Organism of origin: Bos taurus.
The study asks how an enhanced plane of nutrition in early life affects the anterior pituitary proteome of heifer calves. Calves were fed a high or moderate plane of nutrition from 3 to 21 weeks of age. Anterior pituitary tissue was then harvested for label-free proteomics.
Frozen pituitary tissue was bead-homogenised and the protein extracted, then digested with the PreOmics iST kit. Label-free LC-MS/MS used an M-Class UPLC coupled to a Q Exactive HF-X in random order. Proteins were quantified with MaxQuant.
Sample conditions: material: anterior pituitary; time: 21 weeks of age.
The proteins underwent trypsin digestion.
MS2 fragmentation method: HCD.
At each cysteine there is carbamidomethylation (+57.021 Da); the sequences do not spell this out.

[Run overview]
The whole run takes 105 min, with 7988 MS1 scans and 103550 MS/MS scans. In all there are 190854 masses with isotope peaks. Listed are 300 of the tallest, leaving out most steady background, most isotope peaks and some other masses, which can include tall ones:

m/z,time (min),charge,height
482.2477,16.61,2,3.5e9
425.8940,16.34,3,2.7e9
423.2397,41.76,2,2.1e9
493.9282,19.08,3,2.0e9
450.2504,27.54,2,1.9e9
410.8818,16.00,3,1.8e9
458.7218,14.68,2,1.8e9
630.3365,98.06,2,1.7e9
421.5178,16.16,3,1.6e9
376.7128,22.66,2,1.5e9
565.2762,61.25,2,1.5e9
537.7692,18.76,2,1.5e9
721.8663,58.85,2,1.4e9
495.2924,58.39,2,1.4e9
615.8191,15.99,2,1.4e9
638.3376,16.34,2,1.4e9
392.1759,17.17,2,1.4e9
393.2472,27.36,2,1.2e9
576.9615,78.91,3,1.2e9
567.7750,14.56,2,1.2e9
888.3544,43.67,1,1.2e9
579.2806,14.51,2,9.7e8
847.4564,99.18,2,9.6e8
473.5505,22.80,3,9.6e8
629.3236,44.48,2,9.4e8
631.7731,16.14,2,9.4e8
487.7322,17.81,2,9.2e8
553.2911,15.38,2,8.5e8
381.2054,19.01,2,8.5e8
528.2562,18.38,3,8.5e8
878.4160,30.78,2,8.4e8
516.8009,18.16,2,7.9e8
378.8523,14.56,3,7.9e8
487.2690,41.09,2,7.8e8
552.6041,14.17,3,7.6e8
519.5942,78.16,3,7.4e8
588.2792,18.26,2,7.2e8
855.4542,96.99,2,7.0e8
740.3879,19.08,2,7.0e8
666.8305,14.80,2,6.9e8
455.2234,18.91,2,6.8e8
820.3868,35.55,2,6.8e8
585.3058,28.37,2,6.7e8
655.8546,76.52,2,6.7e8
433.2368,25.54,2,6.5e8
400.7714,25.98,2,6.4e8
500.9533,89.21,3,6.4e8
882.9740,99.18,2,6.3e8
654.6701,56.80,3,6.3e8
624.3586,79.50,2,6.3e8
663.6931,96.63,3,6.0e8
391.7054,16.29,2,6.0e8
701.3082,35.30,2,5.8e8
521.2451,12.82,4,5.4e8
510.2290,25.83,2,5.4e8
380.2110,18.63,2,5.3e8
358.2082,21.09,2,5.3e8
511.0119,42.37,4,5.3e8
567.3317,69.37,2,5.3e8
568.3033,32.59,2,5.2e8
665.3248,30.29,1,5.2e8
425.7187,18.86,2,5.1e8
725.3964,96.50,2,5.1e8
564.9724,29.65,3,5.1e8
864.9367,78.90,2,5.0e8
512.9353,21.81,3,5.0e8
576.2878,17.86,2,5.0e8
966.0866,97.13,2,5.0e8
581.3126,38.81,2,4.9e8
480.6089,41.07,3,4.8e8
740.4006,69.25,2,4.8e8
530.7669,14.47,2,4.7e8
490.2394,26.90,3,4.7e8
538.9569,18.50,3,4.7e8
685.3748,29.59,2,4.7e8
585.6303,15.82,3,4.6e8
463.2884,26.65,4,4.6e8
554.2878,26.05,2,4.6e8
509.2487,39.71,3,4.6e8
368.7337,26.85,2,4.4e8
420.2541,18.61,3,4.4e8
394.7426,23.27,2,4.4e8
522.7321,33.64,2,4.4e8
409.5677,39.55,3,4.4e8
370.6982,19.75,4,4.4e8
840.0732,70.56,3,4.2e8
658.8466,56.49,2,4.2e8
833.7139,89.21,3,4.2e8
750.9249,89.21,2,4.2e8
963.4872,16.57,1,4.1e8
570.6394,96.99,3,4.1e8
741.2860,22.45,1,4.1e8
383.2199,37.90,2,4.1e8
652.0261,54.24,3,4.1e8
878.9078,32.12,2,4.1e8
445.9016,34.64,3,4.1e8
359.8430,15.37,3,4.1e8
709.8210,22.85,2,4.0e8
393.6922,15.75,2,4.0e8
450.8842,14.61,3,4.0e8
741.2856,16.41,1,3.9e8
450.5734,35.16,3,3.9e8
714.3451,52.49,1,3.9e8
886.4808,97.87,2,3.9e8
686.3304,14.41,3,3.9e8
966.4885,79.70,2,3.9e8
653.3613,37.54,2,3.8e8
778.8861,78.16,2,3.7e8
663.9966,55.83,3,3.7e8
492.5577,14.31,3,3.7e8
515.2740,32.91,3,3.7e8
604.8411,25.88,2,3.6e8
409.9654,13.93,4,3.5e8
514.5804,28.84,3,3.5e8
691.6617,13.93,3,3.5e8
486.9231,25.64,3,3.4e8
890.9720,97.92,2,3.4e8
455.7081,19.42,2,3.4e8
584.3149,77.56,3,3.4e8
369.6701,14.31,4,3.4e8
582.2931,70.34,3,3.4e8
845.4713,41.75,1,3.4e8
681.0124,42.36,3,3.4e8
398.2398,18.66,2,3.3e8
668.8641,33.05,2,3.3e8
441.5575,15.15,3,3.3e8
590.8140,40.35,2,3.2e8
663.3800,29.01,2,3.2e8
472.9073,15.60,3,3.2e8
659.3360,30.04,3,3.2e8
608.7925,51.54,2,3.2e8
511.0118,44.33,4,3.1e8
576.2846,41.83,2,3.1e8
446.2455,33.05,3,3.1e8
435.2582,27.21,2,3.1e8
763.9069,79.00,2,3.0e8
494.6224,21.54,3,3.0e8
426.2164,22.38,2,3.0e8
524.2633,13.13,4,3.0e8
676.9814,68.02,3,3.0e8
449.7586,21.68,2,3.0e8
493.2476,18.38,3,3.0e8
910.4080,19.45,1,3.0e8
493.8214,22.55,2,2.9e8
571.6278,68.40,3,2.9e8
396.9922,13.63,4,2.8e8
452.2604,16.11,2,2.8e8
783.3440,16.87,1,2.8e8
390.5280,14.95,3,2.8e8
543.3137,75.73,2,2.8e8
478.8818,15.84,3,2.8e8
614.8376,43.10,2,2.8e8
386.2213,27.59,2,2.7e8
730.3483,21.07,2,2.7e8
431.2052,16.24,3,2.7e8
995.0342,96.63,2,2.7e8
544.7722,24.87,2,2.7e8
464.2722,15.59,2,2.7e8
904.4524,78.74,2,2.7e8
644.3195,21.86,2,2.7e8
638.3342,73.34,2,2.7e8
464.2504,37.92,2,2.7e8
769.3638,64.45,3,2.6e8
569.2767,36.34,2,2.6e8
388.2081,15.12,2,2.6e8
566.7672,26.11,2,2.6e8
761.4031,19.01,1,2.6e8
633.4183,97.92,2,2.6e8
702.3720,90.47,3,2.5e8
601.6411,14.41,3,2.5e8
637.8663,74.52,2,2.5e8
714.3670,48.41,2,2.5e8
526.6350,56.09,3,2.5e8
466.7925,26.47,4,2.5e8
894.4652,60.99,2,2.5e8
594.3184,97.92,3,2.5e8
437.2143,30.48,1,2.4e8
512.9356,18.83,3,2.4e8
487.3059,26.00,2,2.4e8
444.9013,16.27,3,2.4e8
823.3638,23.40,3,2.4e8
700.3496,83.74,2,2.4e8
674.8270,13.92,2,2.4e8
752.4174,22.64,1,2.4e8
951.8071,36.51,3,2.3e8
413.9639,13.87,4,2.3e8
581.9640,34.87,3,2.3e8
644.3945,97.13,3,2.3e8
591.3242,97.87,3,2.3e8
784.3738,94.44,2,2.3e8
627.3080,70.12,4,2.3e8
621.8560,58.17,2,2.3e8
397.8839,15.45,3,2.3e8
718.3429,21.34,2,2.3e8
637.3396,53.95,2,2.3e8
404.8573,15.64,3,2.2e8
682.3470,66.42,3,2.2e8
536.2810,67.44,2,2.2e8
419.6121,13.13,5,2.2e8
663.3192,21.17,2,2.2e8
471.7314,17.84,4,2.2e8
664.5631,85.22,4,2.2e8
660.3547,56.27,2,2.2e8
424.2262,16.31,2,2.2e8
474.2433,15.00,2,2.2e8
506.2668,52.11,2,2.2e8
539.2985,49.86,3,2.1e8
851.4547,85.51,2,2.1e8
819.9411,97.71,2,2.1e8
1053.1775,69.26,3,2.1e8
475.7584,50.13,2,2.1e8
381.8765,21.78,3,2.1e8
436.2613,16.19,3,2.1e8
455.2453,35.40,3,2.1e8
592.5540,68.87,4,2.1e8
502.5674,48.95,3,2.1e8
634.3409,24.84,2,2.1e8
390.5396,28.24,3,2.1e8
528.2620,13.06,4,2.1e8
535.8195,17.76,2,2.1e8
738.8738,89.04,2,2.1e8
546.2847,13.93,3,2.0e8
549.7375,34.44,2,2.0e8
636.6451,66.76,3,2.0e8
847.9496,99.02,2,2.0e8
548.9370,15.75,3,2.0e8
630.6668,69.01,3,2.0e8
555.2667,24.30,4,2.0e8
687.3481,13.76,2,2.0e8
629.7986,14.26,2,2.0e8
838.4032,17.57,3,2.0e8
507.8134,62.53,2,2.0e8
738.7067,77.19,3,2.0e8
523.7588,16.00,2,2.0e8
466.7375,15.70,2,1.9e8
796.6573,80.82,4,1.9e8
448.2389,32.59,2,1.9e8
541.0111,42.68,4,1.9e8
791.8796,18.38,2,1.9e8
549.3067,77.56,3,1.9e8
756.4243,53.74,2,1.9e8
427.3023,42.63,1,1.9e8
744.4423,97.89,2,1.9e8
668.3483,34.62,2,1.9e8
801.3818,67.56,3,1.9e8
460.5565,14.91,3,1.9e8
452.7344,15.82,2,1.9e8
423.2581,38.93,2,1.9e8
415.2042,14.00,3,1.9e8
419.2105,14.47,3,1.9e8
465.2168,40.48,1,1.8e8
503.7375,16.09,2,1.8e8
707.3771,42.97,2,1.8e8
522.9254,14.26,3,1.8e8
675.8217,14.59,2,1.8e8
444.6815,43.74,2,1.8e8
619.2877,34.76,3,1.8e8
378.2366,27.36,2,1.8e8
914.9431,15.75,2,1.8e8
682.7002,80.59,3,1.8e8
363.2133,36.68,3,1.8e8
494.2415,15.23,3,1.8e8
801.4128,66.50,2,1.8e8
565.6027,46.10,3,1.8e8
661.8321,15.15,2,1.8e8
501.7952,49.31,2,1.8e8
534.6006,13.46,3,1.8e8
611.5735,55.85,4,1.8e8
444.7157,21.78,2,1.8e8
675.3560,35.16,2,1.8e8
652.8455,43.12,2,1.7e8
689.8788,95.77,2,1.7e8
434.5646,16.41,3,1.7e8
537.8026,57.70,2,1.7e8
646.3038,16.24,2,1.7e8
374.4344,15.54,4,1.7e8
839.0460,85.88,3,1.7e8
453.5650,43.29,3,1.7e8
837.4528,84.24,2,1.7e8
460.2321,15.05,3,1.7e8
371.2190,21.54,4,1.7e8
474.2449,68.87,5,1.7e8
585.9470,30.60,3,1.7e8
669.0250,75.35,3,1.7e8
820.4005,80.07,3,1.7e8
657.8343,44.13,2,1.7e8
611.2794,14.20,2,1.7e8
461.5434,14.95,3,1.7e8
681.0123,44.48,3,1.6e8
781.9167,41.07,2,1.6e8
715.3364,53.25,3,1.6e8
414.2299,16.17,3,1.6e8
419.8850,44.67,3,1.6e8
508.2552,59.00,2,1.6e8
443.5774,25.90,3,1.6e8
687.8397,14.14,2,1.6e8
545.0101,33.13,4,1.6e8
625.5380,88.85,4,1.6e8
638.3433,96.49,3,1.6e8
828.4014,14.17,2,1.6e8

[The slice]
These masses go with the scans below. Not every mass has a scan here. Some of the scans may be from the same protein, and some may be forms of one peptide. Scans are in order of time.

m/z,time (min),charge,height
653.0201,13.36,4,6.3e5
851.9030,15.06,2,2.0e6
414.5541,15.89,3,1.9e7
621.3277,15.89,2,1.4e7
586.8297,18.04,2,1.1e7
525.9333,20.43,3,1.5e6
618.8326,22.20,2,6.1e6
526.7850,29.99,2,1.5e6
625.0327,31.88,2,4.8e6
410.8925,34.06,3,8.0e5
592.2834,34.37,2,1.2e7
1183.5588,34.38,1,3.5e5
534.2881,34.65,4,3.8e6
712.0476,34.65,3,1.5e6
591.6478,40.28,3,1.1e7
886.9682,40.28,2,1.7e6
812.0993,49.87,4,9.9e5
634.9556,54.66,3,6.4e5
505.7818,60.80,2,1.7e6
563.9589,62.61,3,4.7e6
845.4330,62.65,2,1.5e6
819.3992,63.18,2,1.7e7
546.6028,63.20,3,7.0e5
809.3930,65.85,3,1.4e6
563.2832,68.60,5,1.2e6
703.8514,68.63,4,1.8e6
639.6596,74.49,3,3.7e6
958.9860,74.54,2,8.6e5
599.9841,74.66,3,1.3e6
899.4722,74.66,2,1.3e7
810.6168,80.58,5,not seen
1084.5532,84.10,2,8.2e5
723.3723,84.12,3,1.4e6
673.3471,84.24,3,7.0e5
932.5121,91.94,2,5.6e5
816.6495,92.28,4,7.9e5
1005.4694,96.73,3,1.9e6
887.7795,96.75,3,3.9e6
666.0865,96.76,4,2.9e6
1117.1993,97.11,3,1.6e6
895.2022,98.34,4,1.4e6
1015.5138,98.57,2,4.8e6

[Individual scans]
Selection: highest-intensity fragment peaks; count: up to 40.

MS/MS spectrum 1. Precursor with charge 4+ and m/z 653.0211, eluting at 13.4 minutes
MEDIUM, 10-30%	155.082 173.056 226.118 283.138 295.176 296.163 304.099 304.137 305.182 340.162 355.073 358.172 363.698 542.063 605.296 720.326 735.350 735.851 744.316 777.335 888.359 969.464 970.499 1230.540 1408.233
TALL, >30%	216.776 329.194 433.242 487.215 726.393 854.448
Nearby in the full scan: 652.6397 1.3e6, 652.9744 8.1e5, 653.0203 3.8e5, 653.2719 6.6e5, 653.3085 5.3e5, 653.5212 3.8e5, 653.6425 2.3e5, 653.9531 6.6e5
Suggested sequence: QALEEKEKDDDDEDGDGDGDGATGK (tentative)
Source protein: Methionine aminopeptidase 2 (METAP2, Q3ZC89), if the peptide is right
Interpreted peaks:
305.182 y3
433.242 y5
605.296 y7
720.326 y8
777.335 y9
295.176 b3-H2O
296.163 b3-NH3

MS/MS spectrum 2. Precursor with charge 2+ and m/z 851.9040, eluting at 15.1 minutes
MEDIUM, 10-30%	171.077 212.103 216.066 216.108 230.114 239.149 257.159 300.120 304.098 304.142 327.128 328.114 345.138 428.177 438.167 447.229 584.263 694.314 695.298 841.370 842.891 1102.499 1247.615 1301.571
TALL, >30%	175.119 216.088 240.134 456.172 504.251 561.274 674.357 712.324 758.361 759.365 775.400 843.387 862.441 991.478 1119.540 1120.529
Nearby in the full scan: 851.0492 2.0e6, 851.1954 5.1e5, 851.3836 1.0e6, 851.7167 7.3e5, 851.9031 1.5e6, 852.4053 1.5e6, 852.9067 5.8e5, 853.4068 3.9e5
Suggested sequence: (-17.03)-QDTQKQESTLGGGTNR (firm)
Source protein: Collagen alpha-1(XIV) chain (COL14A1, E1BA17)
Interpreted peaks:
175.119 y1
447.229 y4
504.251 y5
561.274 y6
674.357 y7
775.400 y8
862.441 y9
991.478 y10
1119.540 y11
1247.615 y12
328.114 b3
456.172 b4
584.263 b5
712.324 b6
841.370 b7
1102.499 y11-NH3
438.167 b4-H2O
694.314 b6-H2O
695.298 b6-NH3
300.120 a3
428.177 a4
842.891 precursor-H2O++
843.387 precursor-NH3++
212.103 internal-TQ-H2O
230.114 internal-TQ
257.159 internal-QK
327.128 internal-DTQ-H2O
345.138 internal-DTQ

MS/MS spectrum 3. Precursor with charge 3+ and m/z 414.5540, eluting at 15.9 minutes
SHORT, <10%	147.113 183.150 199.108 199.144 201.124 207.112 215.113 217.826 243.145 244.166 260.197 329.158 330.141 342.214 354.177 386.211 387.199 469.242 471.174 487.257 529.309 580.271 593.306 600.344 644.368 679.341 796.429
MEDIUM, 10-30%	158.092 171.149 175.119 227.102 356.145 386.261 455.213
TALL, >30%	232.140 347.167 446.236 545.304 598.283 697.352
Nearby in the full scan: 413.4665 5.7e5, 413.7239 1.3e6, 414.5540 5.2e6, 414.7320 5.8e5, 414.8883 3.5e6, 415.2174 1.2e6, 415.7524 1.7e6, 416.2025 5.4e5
Suggested sequence: GGKPEEVVVDGR (firm)
Source protein: Collagen alpha-1(XIV) chain (COL14A1, E1BA17)
Interpreted peaks:
175.119 y1
232.140 y2
347.167 y3
446.236 y4
545.304 y5
644.368 y6
243.145 b3
469.242 b5
598.283 b6
697.352 b7
158.092 y1-NH3
215.113 y2-NH3
329.158 y3-H2O
330.141 y3-NH3
580.271 b6-H2O
679.341 b7-H2O
171.149 internal-VV-CO
199.108 internal-PE-CO
199.144 internal-VV
227.102 internal-PE
356.145 internal-PEE
455.213 internal-PEEV

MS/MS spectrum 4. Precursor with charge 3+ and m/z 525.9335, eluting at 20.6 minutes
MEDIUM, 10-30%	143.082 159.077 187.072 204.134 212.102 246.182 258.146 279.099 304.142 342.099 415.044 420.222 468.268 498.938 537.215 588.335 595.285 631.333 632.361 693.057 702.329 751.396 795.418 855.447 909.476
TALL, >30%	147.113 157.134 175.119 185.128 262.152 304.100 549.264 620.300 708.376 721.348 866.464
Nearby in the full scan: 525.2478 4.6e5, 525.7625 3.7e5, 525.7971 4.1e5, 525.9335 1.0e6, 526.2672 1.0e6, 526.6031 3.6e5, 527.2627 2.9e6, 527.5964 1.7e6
Suggested sequence: HVRDSLFTAESGTR (firm)
Source protein: Collagen alpha-1(XIV) chain (COL14A1, E1BA17)
Interpreted peaks:
175.119 y1
420.222 y4
549.264 y5
620.300 y6
721.348 y7
708.376 b6
855.447 b7

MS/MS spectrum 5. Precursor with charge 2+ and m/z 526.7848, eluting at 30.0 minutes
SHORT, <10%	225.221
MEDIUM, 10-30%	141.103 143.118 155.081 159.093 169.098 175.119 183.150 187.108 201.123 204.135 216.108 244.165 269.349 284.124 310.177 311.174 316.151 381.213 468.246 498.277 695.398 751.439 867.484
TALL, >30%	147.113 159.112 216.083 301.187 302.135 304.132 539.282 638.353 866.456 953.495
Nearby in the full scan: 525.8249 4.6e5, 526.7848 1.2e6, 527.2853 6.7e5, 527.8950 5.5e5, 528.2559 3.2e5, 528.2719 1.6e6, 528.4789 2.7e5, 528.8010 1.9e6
Suggested sequence: VSDLVASAYK (firm)
Source protein: Conserved oligomeric Golgi complex subunit 3 (COG3, E1BGA6)
Interpreted peaks:
147.113 y1
310.177 y2
381.213 y3
468.246 y4
539.282 y5
638.353 y6
751.439 y7
866.456 y8
953.495 y9
187.108 b2
302.135 b3
169.098 b2-H2O
284.124 b3-H2O
159.112 a2
316.151 internal-SDL

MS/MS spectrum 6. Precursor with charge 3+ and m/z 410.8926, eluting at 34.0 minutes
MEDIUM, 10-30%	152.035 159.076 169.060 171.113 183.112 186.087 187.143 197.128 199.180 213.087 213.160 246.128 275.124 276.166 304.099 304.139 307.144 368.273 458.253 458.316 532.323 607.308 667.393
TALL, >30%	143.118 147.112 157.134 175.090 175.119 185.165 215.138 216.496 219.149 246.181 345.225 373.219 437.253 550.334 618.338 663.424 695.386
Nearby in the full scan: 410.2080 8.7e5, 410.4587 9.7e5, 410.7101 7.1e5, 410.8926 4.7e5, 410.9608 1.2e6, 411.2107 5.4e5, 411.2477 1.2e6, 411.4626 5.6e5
Suggested sequence: YRIVYYPTR (firm)
Source protein: Collagen alpha-1(XIV) chain (COL14A1, E1BA17)
Interpreted peaks:
175.119 y1
276.166 y2
373.219 y3
532.323 b4
695.386 b5
667.393 a5

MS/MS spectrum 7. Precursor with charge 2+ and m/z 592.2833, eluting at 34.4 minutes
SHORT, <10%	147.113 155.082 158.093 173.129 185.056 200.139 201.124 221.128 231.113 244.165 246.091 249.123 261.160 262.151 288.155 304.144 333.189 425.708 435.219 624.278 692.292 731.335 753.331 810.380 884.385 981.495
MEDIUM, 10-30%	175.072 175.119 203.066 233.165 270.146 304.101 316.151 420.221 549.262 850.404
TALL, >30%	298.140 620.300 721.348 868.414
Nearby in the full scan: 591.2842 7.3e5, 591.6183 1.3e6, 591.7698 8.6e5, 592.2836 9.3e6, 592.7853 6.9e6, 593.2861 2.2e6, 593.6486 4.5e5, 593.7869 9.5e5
Compared with scan 4, this peptide measures about 392.23 Da lighter. Recurring here: scan 4's y1, y4, y5, y6 and y7. Moved by the same mass: scan 4's b6 to 316.151 (b3 here).
Suggested sequence: DSLFTAESGTR (firm)
Source protein: Collagen alpha-1(XIV) chain (COL14A1, E1BA17)
Interpreted peaks:
175.119 y1
333.189 y3
420.221 y4
549.262 y5
620.300 y6
721.348 y7
868.414 y8
981.495 y9
203.066 b2
316.151 b3
158.093 y1-NH3
850.404 y8-H2O
425.708 y8-H2O++
185.056 b2-H2O
298.140 b3-H2O
175.072 a2
288.155 a3
173.129 internal-SL-CO
201.124 internal-SL
221.128 internal-FT-CO
231.113 internal-FT-H2O
233.165 internal-LF-CO
249.123 internal-FT
261.160 internal-LF

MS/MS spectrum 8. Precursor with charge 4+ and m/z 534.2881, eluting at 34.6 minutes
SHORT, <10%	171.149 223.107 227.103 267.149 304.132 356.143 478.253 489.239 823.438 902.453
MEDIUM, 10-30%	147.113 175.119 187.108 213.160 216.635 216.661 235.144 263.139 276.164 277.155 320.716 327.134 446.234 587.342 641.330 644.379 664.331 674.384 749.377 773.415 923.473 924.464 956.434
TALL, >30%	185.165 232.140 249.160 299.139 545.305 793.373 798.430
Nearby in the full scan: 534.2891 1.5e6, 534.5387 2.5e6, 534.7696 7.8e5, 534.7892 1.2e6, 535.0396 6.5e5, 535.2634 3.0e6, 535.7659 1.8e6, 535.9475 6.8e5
Compared with scan 3, the neutral mass is about 892.48 Da heavier. Recurring here: that scan's y1, y2, y4, y5 and y6.
Suggested sequence: IVYYPTRGGKPEEVVVDGR (firm)
Source protein: Collagen alpha-1(XIV) chain (COL14A1, E1BA17)
Interpreted peaks:
175.119 y1
232.140 y2
446.234 y4
545.305 y5
644.379 y6
773.415 y7
902.453 y8
798.430 y15++
641.330 y17+++
213.160 b2
185.165 a2
227.103 internal-PE
235.144 internal-VY-CO
263.139 internal-VY
299.139 internal-YY-CO
327.134 internal-YY
356.143 internal-PEE

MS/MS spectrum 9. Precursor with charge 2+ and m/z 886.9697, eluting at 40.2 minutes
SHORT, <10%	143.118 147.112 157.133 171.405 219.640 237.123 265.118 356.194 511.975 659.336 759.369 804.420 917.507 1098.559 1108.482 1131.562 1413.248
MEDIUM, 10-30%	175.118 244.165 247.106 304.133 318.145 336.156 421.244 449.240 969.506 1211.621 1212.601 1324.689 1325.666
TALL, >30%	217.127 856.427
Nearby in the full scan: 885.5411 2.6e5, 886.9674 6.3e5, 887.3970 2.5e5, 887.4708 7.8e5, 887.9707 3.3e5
Suggested sequence: YTAILNQIPSHSSSVR (firm)
Source protein: Collagen alpha-1(XIV) chain (COL14A1, E1BA17)
Interpreted peaks:
175.118 y1
759.369 y7
856.427 y8
969.506 y9
1211.621 y11
1324.689 y12
265.118 b2
336.156 b3
449.240 b4
804.420 b7
917.507 b8
1325.666 b12
247.106 b2-H2O
318.145 b3-H2O
659.336 b6-NH3
237.123 a2
421.244 a4
356.194 internal-LNQ

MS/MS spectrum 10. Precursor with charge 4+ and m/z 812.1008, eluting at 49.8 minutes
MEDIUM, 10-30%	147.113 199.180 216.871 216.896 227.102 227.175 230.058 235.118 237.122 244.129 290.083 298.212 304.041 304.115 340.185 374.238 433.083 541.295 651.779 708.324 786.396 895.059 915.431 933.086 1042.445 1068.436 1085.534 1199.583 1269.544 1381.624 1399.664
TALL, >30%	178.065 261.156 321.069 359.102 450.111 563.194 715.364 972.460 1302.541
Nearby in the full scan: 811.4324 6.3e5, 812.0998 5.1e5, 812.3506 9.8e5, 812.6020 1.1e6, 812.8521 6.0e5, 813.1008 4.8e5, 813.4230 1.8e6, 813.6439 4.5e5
Suggested sequence: CCELPALRDEEACPELPHACSCSEINK (good)
Source protein: Collagen alpha-1(XIV) chain (COL14A1, E1BA17)
Interpreted peaks:
147.113 y1
261.156 y2
374.238 y3
1068.436 y9
1302.541 y11
651.779 y11++
708.324 y12++
895.059 y23+++
321.069 b2
450.111 b3
563.194 b4
244.129 y2-NH3
340.185 internal-ELP

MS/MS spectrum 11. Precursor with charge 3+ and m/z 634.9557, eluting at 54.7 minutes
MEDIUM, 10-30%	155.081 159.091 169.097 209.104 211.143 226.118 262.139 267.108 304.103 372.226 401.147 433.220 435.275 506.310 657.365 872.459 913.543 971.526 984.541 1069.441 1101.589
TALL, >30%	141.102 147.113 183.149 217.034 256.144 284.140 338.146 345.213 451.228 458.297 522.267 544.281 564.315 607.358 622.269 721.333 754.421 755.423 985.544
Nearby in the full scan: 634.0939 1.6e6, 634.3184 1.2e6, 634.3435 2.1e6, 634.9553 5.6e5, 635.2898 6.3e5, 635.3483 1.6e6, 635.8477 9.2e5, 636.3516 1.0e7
Suggested sequence: ASFSHDFNYLVSGSEDK (good)
Source protein: WD repeat-containing protein 44 (WDR44, Q9XSC3)
Interpreted peaks:
147.113 y1
262.139 y2
622.269 y6
721.333 y7
1069.441 b9
Likely interfering peptide: APGMDQLVLPTK (2+, m/z 635.35): b2 169.097, b3 226.118, y3 345.213, y4 458.297, y10 1101.589

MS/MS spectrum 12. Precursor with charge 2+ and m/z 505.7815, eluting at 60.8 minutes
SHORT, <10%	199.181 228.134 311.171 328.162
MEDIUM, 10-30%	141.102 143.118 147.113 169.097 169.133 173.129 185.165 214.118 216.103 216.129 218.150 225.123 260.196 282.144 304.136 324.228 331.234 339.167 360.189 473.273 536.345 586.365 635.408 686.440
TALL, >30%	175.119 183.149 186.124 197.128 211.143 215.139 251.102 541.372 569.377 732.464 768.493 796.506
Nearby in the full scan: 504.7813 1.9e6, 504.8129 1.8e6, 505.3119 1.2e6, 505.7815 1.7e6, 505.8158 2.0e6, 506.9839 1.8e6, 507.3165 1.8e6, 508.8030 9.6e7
Suggested sequence: DYPVYLLK (firm)
Source protein: Conserved oligomeric Golgi complex subunit 3 (COG3, E1BGA6)
Interpreted peaks:
147.113 y1
260.196 y2
536.345 y4
635.408 y5
732.464 y6
251.102 a2

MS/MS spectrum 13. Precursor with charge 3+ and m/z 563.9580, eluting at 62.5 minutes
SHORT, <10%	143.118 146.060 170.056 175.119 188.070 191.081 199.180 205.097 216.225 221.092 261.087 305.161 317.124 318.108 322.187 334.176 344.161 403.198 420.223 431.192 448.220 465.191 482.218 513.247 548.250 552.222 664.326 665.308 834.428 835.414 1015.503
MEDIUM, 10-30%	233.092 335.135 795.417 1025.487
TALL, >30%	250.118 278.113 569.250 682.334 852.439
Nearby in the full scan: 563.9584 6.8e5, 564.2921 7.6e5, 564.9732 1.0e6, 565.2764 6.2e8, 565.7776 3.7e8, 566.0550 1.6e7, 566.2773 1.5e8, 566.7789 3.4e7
Suggested sequence: YNVLSHDSIQISWK (tentative)
Source protein: Collagen alpha-1(XIV) chain (COL14A1, E1BA17), if the peptide is right
Interpreted peaks:
420.223 y3
278.113 b2
403.198 y3-NH3
322.187 y5-H2O++
261.087 b2-NH3
250.118 a2

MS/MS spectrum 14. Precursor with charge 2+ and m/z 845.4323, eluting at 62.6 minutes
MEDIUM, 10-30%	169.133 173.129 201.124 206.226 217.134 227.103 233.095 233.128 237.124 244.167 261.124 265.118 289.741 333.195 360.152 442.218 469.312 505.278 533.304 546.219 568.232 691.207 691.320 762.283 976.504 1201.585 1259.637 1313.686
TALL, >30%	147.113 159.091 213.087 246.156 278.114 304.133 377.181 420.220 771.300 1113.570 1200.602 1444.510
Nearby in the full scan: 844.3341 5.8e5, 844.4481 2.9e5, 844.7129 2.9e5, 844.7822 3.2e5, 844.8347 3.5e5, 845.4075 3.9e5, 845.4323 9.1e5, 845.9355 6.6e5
Suggested sequence: YNVLSHDSIQISWK (firm)
Source protein: Collagen alpha-1(XIV) chain (COL14A1, E1BA17)
Interpreted peaks:
147.113 y1
333.195 y2
420.220 y3
533.304 y4
976.504 y8
1113.570 y9
1200.602 y10
1313.686 y11
278.114 b2
377.181 b3
360.152 b3-NH3
173.129 internal-LS-CO
201.124 internal-LS
159.091 imm W

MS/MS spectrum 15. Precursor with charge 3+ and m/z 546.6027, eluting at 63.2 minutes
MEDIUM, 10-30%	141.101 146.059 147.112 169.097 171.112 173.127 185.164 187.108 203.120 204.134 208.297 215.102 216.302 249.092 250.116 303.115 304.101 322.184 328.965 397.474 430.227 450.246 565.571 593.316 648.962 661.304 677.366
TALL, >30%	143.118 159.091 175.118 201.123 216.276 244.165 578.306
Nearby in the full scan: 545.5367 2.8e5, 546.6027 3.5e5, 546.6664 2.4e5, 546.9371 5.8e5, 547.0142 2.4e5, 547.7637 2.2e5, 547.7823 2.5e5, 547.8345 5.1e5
Suggested sequence: VAWDISDSSVQQFR (good)
Source protein: Collagen alpha-1(XIV) chain (COL14A1, E1BA17)
Interpreted peaks:
175.118 y1
322.184 y2
450.246 y3
578.306 y4
677.366 y5
171.112 b2
143.118 a2
159.091 imm W

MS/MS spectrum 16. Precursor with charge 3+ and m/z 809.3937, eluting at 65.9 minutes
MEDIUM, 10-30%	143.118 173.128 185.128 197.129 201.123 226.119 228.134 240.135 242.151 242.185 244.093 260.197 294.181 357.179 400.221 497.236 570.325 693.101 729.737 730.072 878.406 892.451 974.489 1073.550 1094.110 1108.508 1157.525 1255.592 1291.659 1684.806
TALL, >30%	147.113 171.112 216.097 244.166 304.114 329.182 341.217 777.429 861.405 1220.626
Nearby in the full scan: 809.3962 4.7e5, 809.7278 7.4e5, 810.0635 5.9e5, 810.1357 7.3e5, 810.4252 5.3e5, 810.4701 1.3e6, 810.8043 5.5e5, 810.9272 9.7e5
Suggested sequence: IGADGTQVAMVQFTDDPRTEFK (good)
Source protein: Collagen alpha-1(XIV) chain (COL14A1, E1BA17)
Interpreted peaks:
147.113 y1
294.181 y2
777.429 y6
892.451 y7
1108.508 y9
1255.592 y10
1684.806 y14
171.112 b2
242.151 b3
357.179 b4
497.236 b6-H2O
143.118 a2
329.182 a4
244.093 internal-GAD
400.221 internal-TQVA

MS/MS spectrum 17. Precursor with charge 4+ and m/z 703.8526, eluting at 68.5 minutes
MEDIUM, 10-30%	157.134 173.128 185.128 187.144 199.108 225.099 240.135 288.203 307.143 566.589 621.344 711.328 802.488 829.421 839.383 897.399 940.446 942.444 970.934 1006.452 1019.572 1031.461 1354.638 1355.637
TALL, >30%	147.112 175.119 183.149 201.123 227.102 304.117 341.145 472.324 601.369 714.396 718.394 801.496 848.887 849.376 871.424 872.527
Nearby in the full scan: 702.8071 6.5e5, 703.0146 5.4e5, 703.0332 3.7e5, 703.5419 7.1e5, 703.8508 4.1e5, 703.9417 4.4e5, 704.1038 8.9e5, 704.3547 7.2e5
Suggested sequence: KGYFEDRRPSANCDPFAVTEALIR (good)
Source protein: Glutamine synthetase (GLUL, P15103)
Interpreted peaks:
175.119 y1
288.203 y2
472.324 y4
601.369 y5
801.496 y7
872.527 y8
1019.572 y9
848.887 b14++
897.399 b15++
970.934 b16++
1006.452 b17++

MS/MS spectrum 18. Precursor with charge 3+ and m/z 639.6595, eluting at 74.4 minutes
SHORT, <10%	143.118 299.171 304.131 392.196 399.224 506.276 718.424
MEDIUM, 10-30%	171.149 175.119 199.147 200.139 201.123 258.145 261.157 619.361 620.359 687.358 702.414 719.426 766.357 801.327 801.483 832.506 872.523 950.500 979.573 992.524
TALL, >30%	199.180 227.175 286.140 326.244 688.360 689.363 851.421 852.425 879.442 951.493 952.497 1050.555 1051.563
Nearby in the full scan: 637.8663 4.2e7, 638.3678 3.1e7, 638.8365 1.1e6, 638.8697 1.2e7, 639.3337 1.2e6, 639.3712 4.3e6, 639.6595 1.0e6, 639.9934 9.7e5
Compared with scan 17, this peptide measures about 895.42 Da lighter. Recurring here: scan 17's y1, y7 and y8.
Suggested sequence: RPSANCDPFAVTEALIR (good)
Source protein: Glutamine synthetase (GLUL, P15103)
Interpreted peaks:
175.119 y1
702.414 y6
801.483 y7
872.523 y8
801.327 b7
Likely interfering peptide: VAQFLVIYAPR (2+, m/z 638.87): b3 299.171, y4 506.276, y5 619.361, y6 718.424

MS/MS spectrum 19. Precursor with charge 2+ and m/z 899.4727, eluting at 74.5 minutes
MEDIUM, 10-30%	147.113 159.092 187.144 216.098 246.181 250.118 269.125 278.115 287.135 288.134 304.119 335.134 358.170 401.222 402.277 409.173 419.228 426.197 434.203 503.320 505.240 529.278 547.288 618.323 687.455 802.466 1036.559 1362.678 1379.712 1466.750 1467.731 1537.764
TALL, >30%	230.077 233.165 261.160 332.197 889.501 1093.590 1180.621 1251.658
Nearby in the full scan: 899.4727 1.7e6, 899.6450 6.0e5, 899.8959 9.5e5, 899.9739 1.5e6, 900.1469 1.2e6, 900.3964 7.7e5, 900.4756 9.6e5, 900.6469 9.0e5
Suggested sequence: IFASQASGFSDALTGVVK (firm)
Source protein: Collagen alpha-1(XIV) chain (COL14A1, E1BA17)
Interpreted peaks:
147.113 y1
246.181 y2
503.320 y5
802.466 y8
889.501 y9
1036.559 y10
1093.590 y11
1180.621 y12
1251.658 y13
1379.712 y14
1466.750 y15
261.160 b2
332.197 b3
419.228 b4
547.288 b5
618.323 b6
1362.678 y14-NH3
401.222 b4-H2O
529.278 b5-H2O
233.165 a2
216.098 internal-SQ
269.125 internal-ASQ-H2O
287.135 internal-ASQ
358.170 internal-ASQA
434.203 internal-FASQ

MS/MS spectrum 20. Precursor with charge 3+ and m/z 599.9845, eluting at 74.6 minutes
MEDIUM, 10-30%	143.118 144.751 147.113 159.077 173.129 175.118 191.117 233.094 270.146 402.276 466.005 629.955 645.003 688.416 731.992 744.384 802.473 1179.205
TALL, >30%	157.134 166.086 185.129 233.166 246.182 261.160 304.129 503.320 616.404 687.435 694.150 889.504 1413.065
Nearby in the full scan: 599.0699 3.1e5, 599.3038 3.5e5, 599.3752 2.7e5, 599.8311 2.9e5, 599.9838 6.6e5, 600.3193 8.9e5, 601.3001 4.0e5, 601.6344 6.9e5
The same neutral mass as scan 19, at another charge and at about the same time. The peaks in common include that scan's b2, y1, y2, y5, y8 and y9.
Suggested sequence: IFASQASGFSDALTGVVK (firm)
Source protein: Collagen alpha-1(XIV) chain (COL14A1, E1BA17)
Interpreted peaks:
147.113 y1
246.182 y2
173.129 y3++
402.276 y4
503.320 y5
616.404 y6
687.435 y7
802.473 y8
889.504 y9
261.160 b2
233.166 a2

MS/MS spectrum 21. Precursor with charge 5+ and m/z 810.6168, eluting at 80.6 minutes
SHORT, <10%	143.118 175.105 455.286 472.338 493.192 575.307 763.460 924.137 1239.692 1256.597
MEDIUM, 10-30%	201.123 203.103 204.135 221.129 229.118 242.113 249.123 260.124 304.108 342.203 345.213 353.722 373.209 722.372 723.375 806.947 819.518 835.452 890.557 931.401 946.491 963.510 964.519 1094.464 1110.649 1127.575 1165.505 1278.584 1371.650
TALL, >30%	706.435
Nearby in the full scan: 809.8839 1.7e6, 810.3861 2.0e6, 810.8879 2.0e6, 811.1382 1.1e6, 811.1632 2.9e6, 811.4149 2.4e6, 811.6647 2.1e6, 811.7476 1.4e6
Suggested sequence: unknown

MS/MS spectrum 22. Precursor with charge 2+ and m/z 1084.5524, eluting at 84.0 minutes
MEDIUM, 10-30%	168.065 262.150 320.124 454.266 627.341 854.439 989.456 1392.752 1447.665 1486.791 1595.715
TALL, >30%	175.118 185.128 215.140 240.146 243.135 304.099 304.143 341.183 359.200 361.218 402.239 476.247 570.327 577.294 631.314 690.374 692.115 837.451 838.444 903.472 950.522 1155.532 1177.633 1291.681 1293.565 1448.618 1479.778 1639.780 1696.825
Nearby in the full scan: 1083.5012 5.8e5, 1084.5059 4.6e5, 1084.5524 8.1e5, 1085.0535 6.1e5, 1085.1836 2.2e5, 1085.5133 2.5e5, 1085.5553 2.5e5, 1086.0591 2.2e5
Suggested sequence: IASSIGCSTNNILFLTDVSR (firm)
Source protein: Enolase-phosphatase E1 (ENOPH1, Q0VD27)
Interpreted peaks:
175.118 y1
262.150 y2
361.218 y3
476.247 y4
577.294 y5
690.374 y6
837.451 y7
950.522 y8
1291.681 y11
1392.752 y12
1479.778 y13
1639.780 y14
1696.825 y15
185.128 b2
359.200 b4
341.183 b4-H2O
454.266 b5-H2O
215.140 internal-LT

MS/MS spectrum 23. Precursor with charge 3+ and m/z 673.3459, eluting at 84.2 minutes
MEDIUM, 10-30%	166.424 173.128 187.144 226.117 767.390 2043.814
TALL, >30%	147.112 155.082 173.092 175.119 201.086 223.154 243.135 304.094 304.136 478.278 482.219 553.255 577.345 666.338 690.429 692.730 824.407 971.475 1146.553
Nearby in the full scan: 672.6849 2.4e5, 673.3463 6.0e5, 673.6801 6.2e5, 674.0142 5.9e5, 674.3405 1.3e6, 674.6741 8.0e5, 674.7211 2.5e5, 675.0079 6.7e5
Suggested sequence: HLLNVINENFGTLAFCR (firm)
Source protein: Methionine aminopeptidase 2 (METAP2, Q3ZC89)
Interpreted peaks:
175.119 y1
482.219 y3
553.255 y4
666.338 y5
767.390 y6
824.407 y7
971.475 y8
478.278 b4
577.345 b5
690.429 b6
223.154 a2

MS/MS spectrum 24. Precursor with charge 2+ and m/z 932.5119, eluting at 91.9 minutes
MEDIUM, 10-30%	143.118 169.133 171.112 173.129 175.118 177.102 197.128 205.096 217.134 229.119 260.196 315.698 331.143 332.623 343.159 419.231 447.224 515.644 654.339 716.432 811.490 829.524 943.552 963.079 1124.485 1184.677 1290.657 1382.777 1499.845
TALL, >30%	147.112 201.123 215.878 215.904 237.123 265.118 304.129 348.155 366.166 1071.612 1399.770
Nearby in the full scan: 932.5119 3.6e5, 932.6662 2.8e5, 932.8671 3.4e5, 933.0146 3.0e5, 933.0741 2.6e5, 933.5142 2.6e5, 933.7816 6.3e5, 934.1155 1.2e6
Suggested sequence: TYTVNTLQNLTNQLLK (firm)
Source protein: Conserved oligomeric Golgi complex subunit 3 (COG3, E1BGA6)
Interpreted peaks:
147.112 y1
260.196 y2
716.432 y6
829.524 y7
943.552 y8
1071.612 y9
1184.677 y10
1399.770 y12
265.118 b2
366.166 b3
811.490 y7-H2O
1382.777 y12-NH3
348.155 b3-H2O
447.224 b4-H2O
237.123 a2
173.129 internal-TV-CO
201.123 internal-TV

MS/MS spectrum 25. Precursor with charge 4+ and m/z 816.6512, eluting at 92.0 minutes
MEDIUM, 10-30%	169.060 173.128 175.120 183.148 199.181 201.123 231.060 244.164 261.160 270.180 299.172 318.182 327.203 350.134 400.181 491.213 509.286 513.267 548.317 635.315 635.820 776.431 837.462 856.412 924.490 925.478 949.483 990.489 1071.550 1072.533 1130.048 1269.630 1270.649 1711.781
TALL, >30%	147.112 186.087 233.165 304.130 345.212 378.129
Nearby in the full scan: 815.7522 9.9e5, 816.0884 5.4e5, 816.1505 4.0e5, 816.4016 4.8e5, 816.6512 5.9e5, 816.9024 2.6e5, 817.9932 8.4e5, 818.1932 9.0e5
Suggested sequence: DDFLGQVDIPLSHLPTEDPTMERPYTFK as its M+2 isotope (good)
Source protein: E3 ubiquitin-protein ligase NEDD4-like (NEDD4L, A0A3Q1MJ08)
Interpreted peaks:
147.112 y1
1269.630 y10
635.315 y10++
1711.781 y14
856.412 y14++
1130.048 y19++
231.060 b2
378.129 b3
491.213 b4
1072.533 y18-H2O++
350.134 a3
299.172 internal-LGQ
318.182 internal-FLG
400.181 internal-GQVD
548.317 internal-PLSHL
635.820 y10++ isotope

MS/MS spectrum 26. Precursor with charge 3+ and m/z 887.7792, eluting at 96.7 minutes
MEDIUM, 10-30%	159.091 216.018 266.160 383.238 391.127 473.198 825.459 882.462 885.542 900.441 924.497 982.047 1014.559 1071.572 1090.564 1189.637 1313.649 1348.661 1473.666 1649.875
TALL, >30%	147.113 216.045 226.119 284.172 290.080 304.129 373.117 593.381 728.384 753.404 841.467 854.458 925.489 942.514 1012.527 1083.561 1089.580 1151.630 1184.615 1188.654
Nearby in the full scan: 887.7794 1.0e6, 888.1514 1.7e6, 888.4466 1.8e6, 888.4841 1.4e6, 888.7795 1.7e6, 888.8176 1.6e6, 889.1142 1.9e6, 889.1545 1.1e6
Suggested sequence: KIEDELITFVCETASATCPLVHK (firm)
Source protein: Collagen alpha-1(XIV) chain (COL14A1, E1BA17)
Interpreted peaks:
147.113 y1
284.172 y2
383.238 y3
593.381 y5
753.404 y6
854.458 y7
925.489 y8
1012.527 y9
1083.561 y10
1184.615 y11
1313.649 y12
1473.666 y13
728.384 b6
841.467 b7
942.514 b8
1089.580 b9
1188.654 b10
1348.661 b11
266.160 y2-H2O
924.497 b8-H2O
1071.572 b9-H2O
290.080 internal-CE
373.117 internal-CET-H2O
391.127 internal-CET

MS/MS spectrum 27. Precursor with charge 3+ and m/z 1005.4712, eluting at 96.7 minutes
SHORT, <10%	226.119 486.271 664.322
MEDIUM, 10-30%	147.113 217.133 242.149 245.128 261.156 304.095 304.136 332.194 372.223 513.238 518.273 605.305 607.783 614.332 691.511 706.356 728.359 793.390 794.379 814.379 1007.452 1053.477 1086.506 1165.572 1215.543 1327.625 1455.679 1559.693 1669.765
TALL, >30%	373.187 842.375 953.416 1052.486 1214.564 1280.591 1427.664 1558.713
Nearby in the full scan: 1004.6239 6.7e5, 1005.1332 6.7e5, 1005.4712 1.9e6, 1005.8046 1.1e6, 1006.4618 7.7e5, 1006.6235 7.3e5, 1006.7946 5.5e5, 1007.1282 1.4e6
Suggested sequence: SRGPN(+0.98)GNSAPFQLQMFDIVCSTSWANK as its M+1 isotope (good)
Source protein: Collagen alpha-1(XIV) chain (COL14A1, E1BA17)
Interpreted peaks:
147.113 y1
261.156 y2
332.194 y3
518.273 y4
605.305 y5
706.356 y6
793.390 y7
953.416 y8
1052.486 y9
1165.572 y10
1280.591 y11
1427.664 y12
1558.713 y13
513.238 b5
842.375 b9
1086.506 b11
1214.564 b12
607.783 b12++
1327.625 b13
664.322 b13++
1455.679 b14
728.359 b14++
1669.765 y14-NH3
814.379 a9
217.133 internal-PF-CO
242.149 internal-QL
245.128 internal-PF
373.187 internal-PFQ
486.271 internal-PFQL
614.332 internal-PFQLQ

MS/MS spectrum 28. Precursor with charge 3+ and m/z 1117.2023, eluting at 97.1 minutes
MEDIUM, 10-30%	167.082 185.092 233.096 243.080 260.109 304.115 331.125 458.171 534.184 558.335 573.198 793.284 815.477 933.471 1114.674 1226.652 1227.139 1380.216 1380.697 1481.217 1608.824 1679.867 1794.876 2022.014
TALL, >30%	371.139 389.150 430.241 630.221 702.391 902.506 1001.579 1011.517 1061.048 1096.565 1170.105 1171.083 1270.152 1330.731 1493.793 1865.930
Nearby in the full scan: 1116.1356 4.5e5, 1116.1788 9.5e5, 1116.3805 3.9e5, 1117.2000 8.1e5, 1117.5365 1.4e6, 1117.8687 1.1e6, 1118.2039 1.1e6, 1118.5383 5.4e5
Suggested sequence: EMQSDGYSIFAVGVADADYSELVSIGSKPSAR (firm)
Source protein: Collagen alpha-1(XIV) chain (COL14A1, E1BA17)
Interpreted peaks:
430.241 y4
558.335 y5
702.391 y7
815.477 y8
902.506 y9
1001.579 y10
1114.674 y11
1330.731 y13
1493.793 y14
1608.824 y15
1679.867 y16
1794.876 y17
1865.930 y18
933.471 y18++
2022.014 y20
1011.517 y20++
1061.048 y21++
1096.565 y22++
1170.105 y23++
1226.652 y24++
1270.152 y25++
1380.216 y27++
1481.217 y29++
389.150 b3
243.080 b2-H2O
371.139 b3-H2O
458.171 b4-H2O
573.198 b5-H2O
630.221 b6-H2O
793.284 b7-H2O
233.096 a2
167.082 internal-PS-H2O
185.092 internal-PS
260.109 internal-MQ
331.125 internal-QSD

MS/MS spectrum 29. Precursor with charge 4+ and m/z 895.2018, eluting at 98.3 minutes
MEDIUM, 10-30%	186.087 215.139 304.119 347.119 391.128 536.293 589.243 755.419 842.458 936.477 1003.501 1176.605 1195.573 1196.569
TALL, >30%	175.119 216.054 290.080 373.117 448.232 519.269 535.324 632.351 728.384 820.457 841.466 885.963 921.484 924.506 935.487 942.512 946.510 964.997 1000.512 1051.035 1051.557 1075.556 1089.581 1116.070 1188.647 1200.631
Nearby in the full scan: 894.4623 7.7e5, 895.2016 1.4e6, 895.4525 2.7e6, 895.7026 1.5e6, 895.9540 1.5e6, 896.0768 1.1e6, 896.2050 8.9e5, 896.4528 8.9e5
Relative to scan 26, the neutral mass is about 916.46 Da heavier. Recurring here: that scan's b6, b7, b8, b9 and b10. Shifted by that mass: scan 26's y2 to 1200.631 (y11 here).
Suggested sequence: KIEDELITFVCETASATCPLVHKDGIDLAGFK (good)
Source protein: Collagen alpha-1(XIV) chain (COL14A1, E1BA17)
Interpreted peaks:
535.324 y5
820.457 y8
935.487 y9
1200.631 y11
755.419 y14++
885.963 y16++
921.484 y17++
964.997 y18++
1000.512 y19++
1051.035 y20++
1195.573 y22++
728.384 b6
841.466 b7
942.512 b8
1089.581 b9
1188.647 b10
924.506 b8-H2O
536.293 b9-H2O++
215.139 internal-IT
290.080 internal-CE
373.117 internal-CET-H2O
391.128 internal-CET

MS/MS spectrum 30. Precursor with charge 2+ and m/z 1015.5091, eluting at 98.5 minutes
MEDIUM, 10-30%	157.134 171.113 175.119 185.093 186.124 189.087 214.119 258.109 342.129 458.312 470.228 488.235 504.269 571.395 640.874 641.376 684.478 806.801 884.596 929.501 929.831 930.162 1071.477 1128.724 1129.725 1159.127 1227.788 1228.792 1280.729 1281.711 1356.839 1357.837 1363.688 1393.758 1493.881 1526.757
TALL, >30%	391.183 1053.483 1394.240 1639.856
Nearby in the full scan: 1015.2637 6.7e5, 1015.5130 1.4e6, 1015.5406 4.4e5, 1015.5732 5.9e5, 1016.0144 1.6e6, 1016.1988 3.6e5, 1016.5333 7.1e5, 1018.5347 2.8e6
Suggested sequence: THFSLITSFSELYLPSST (tentative)
Source protein: Enolase-phosphatase E1 (ENOPH1, Q0VD27), if the peptide is right
Interpreted peaks:
391.183 y4
504.269 y5
1363.688 b12
1526.757 b13
1639.856 b14
189.087 y2-H2O

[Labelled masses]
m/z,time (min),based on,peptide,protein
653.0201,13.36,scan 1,QALEEKEKDDDDEDGDGDGDGATGK (uncertain),"METAP2, if the peptide is right"
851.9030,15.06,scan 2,(-17.03)-QDTQKQESTLGGGTNR,COL14A1
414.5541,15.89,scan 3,GGKPEEVVVDGR,COL14A1
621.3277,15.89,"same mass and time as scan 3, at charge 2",GGKPEEVVVDGR,COL14A1
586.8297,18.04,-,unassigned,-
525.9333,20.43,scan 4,HVRDSLFTAESGTR,COL14A1
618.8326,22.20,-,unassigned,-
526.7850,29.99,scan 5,VSDLVASAYK,COG3
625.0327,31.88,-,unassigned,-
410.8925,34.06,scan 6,YRIVYYPTR,COL14A1
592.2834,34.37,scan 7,DSLFTAESGTR,COL14A1
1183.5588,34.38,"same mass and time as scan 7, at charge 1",DSLFTAESGTR,COL14A1
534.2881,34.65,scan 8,IVYYPTRGGKPEEVVVDGR,COL14A1
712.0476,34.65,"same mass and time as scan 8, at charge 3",IVYYPTRGGKPEEVVVDGR,COL14A1
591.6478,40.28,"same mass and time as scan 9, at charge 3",YTAILNQIPSHSSSVR,COL14A1
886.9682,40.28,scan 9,YTAILNQIPSHSSSVR,COL14A1
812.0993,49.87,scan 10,CCELPALRDEEACPELPHACSCSEINK,COL14A1
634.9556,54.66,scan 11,ASFSHDFNYLVSGSEDK,WDR44
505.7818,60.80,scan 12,DYPVYLLK,COG3
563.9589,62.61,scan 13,YNVLSHDSIQISWK (uncertain),"COL14A1, if the peptide is right"
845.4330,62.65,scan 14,YNVLSHDSIQISWK,COL14A1
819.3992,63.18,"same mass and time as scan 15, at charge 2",VAWDISDSSVQQFR,COL14A1
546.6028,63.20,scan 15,VAWDISDSSVQQFR,COL14A1
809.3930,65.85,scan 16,IGADGTQVAMVQFTDDPRTEFK,COL14A1
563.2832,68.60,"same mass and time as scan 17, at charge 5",KGYFEDRRPSANCDPFAVTEALIR,GLUL
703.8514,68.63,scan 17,KGYFEDRRPSANCDPFAVTEALIR,GLUL
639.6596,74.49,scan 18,RPSANCDPFAVTEALIR,GLUL
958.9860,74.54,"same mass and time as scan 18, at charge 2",RPSANCDPFAVTEALIR,GLUL
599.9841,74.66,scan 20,IFASQASGFSDALTGVVK,COL14A1
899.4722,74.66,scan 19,IFASQASGFSDALTGVVK,COL14A1
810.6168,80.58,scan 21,unassigned,-
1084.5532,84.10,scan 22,IASSIGCSTNNILFLTDVSR,ENOPH1
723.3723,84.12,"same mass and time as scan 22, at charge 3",IASSIGCSTNNILFLTDVSR,ENOPH1
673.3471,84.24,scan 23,HLLNVINENFGTLAFCR,METAP2
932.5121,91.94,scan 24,TYTVNTLQNLTNQLLK,COG3
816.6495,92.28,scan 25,DDFLGQVDIPLSHLPTEDPTMERPYTFK as its M+2 isotope,NEDD4L
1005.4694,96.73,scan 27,SRGPN(+0.98)GNSAPFQLQMFDIVCSTSWANK as its M+1 isotope,COL14A1
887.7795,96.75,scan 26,KIEDELITFVCETASATCPLVHK,COL14A1
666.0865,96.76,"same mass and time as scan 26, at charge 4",KIEDELITFVCETASATCPLVHK,COL14A1
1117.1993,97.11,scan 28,EMQSDGYSIFAVGVADADYSELVSIGSKPSAR,COL14A1
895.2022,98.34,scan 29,KIEDELITFVCETASATCPLVHKDGIDLAGFK,COL14A1
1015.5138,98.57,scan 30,THFSLITSFSELYLPSST (uncertain),"ENOPH1, if the peptide is right"

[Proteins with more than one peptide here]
- Scans 2, 3, 4, 6, 7, 8, 9, 10, 14, 15, 16, 19, 20, 26, 27, 28 and 29: 16 peptides of Collagen alpha-1(XIV) chain (COL14A1, E1BA17). These scans cover residues 45-58, 391-411, 762-775, 908-925, 965-980, 1074-1095, 1127-1140, 1165-1196, 1209-1240, 1412-1438, 1441-1467 and 1644-1659 of its 1789 residues. Scan 13 may belong here too.
- Scans 5, 12 and 24: 3 peptides of Conserved oligomeric Golgi complex subunit 3 (COG3, E1BGA6). These scans cover residues 245-252, 266-281 and 749-758 of its 831 residues.
- Scans 17 and 18: 2 peptides of Glutamine synthetase (GLUL, P15103). These scans cover residues 334-357 of its 373 residues.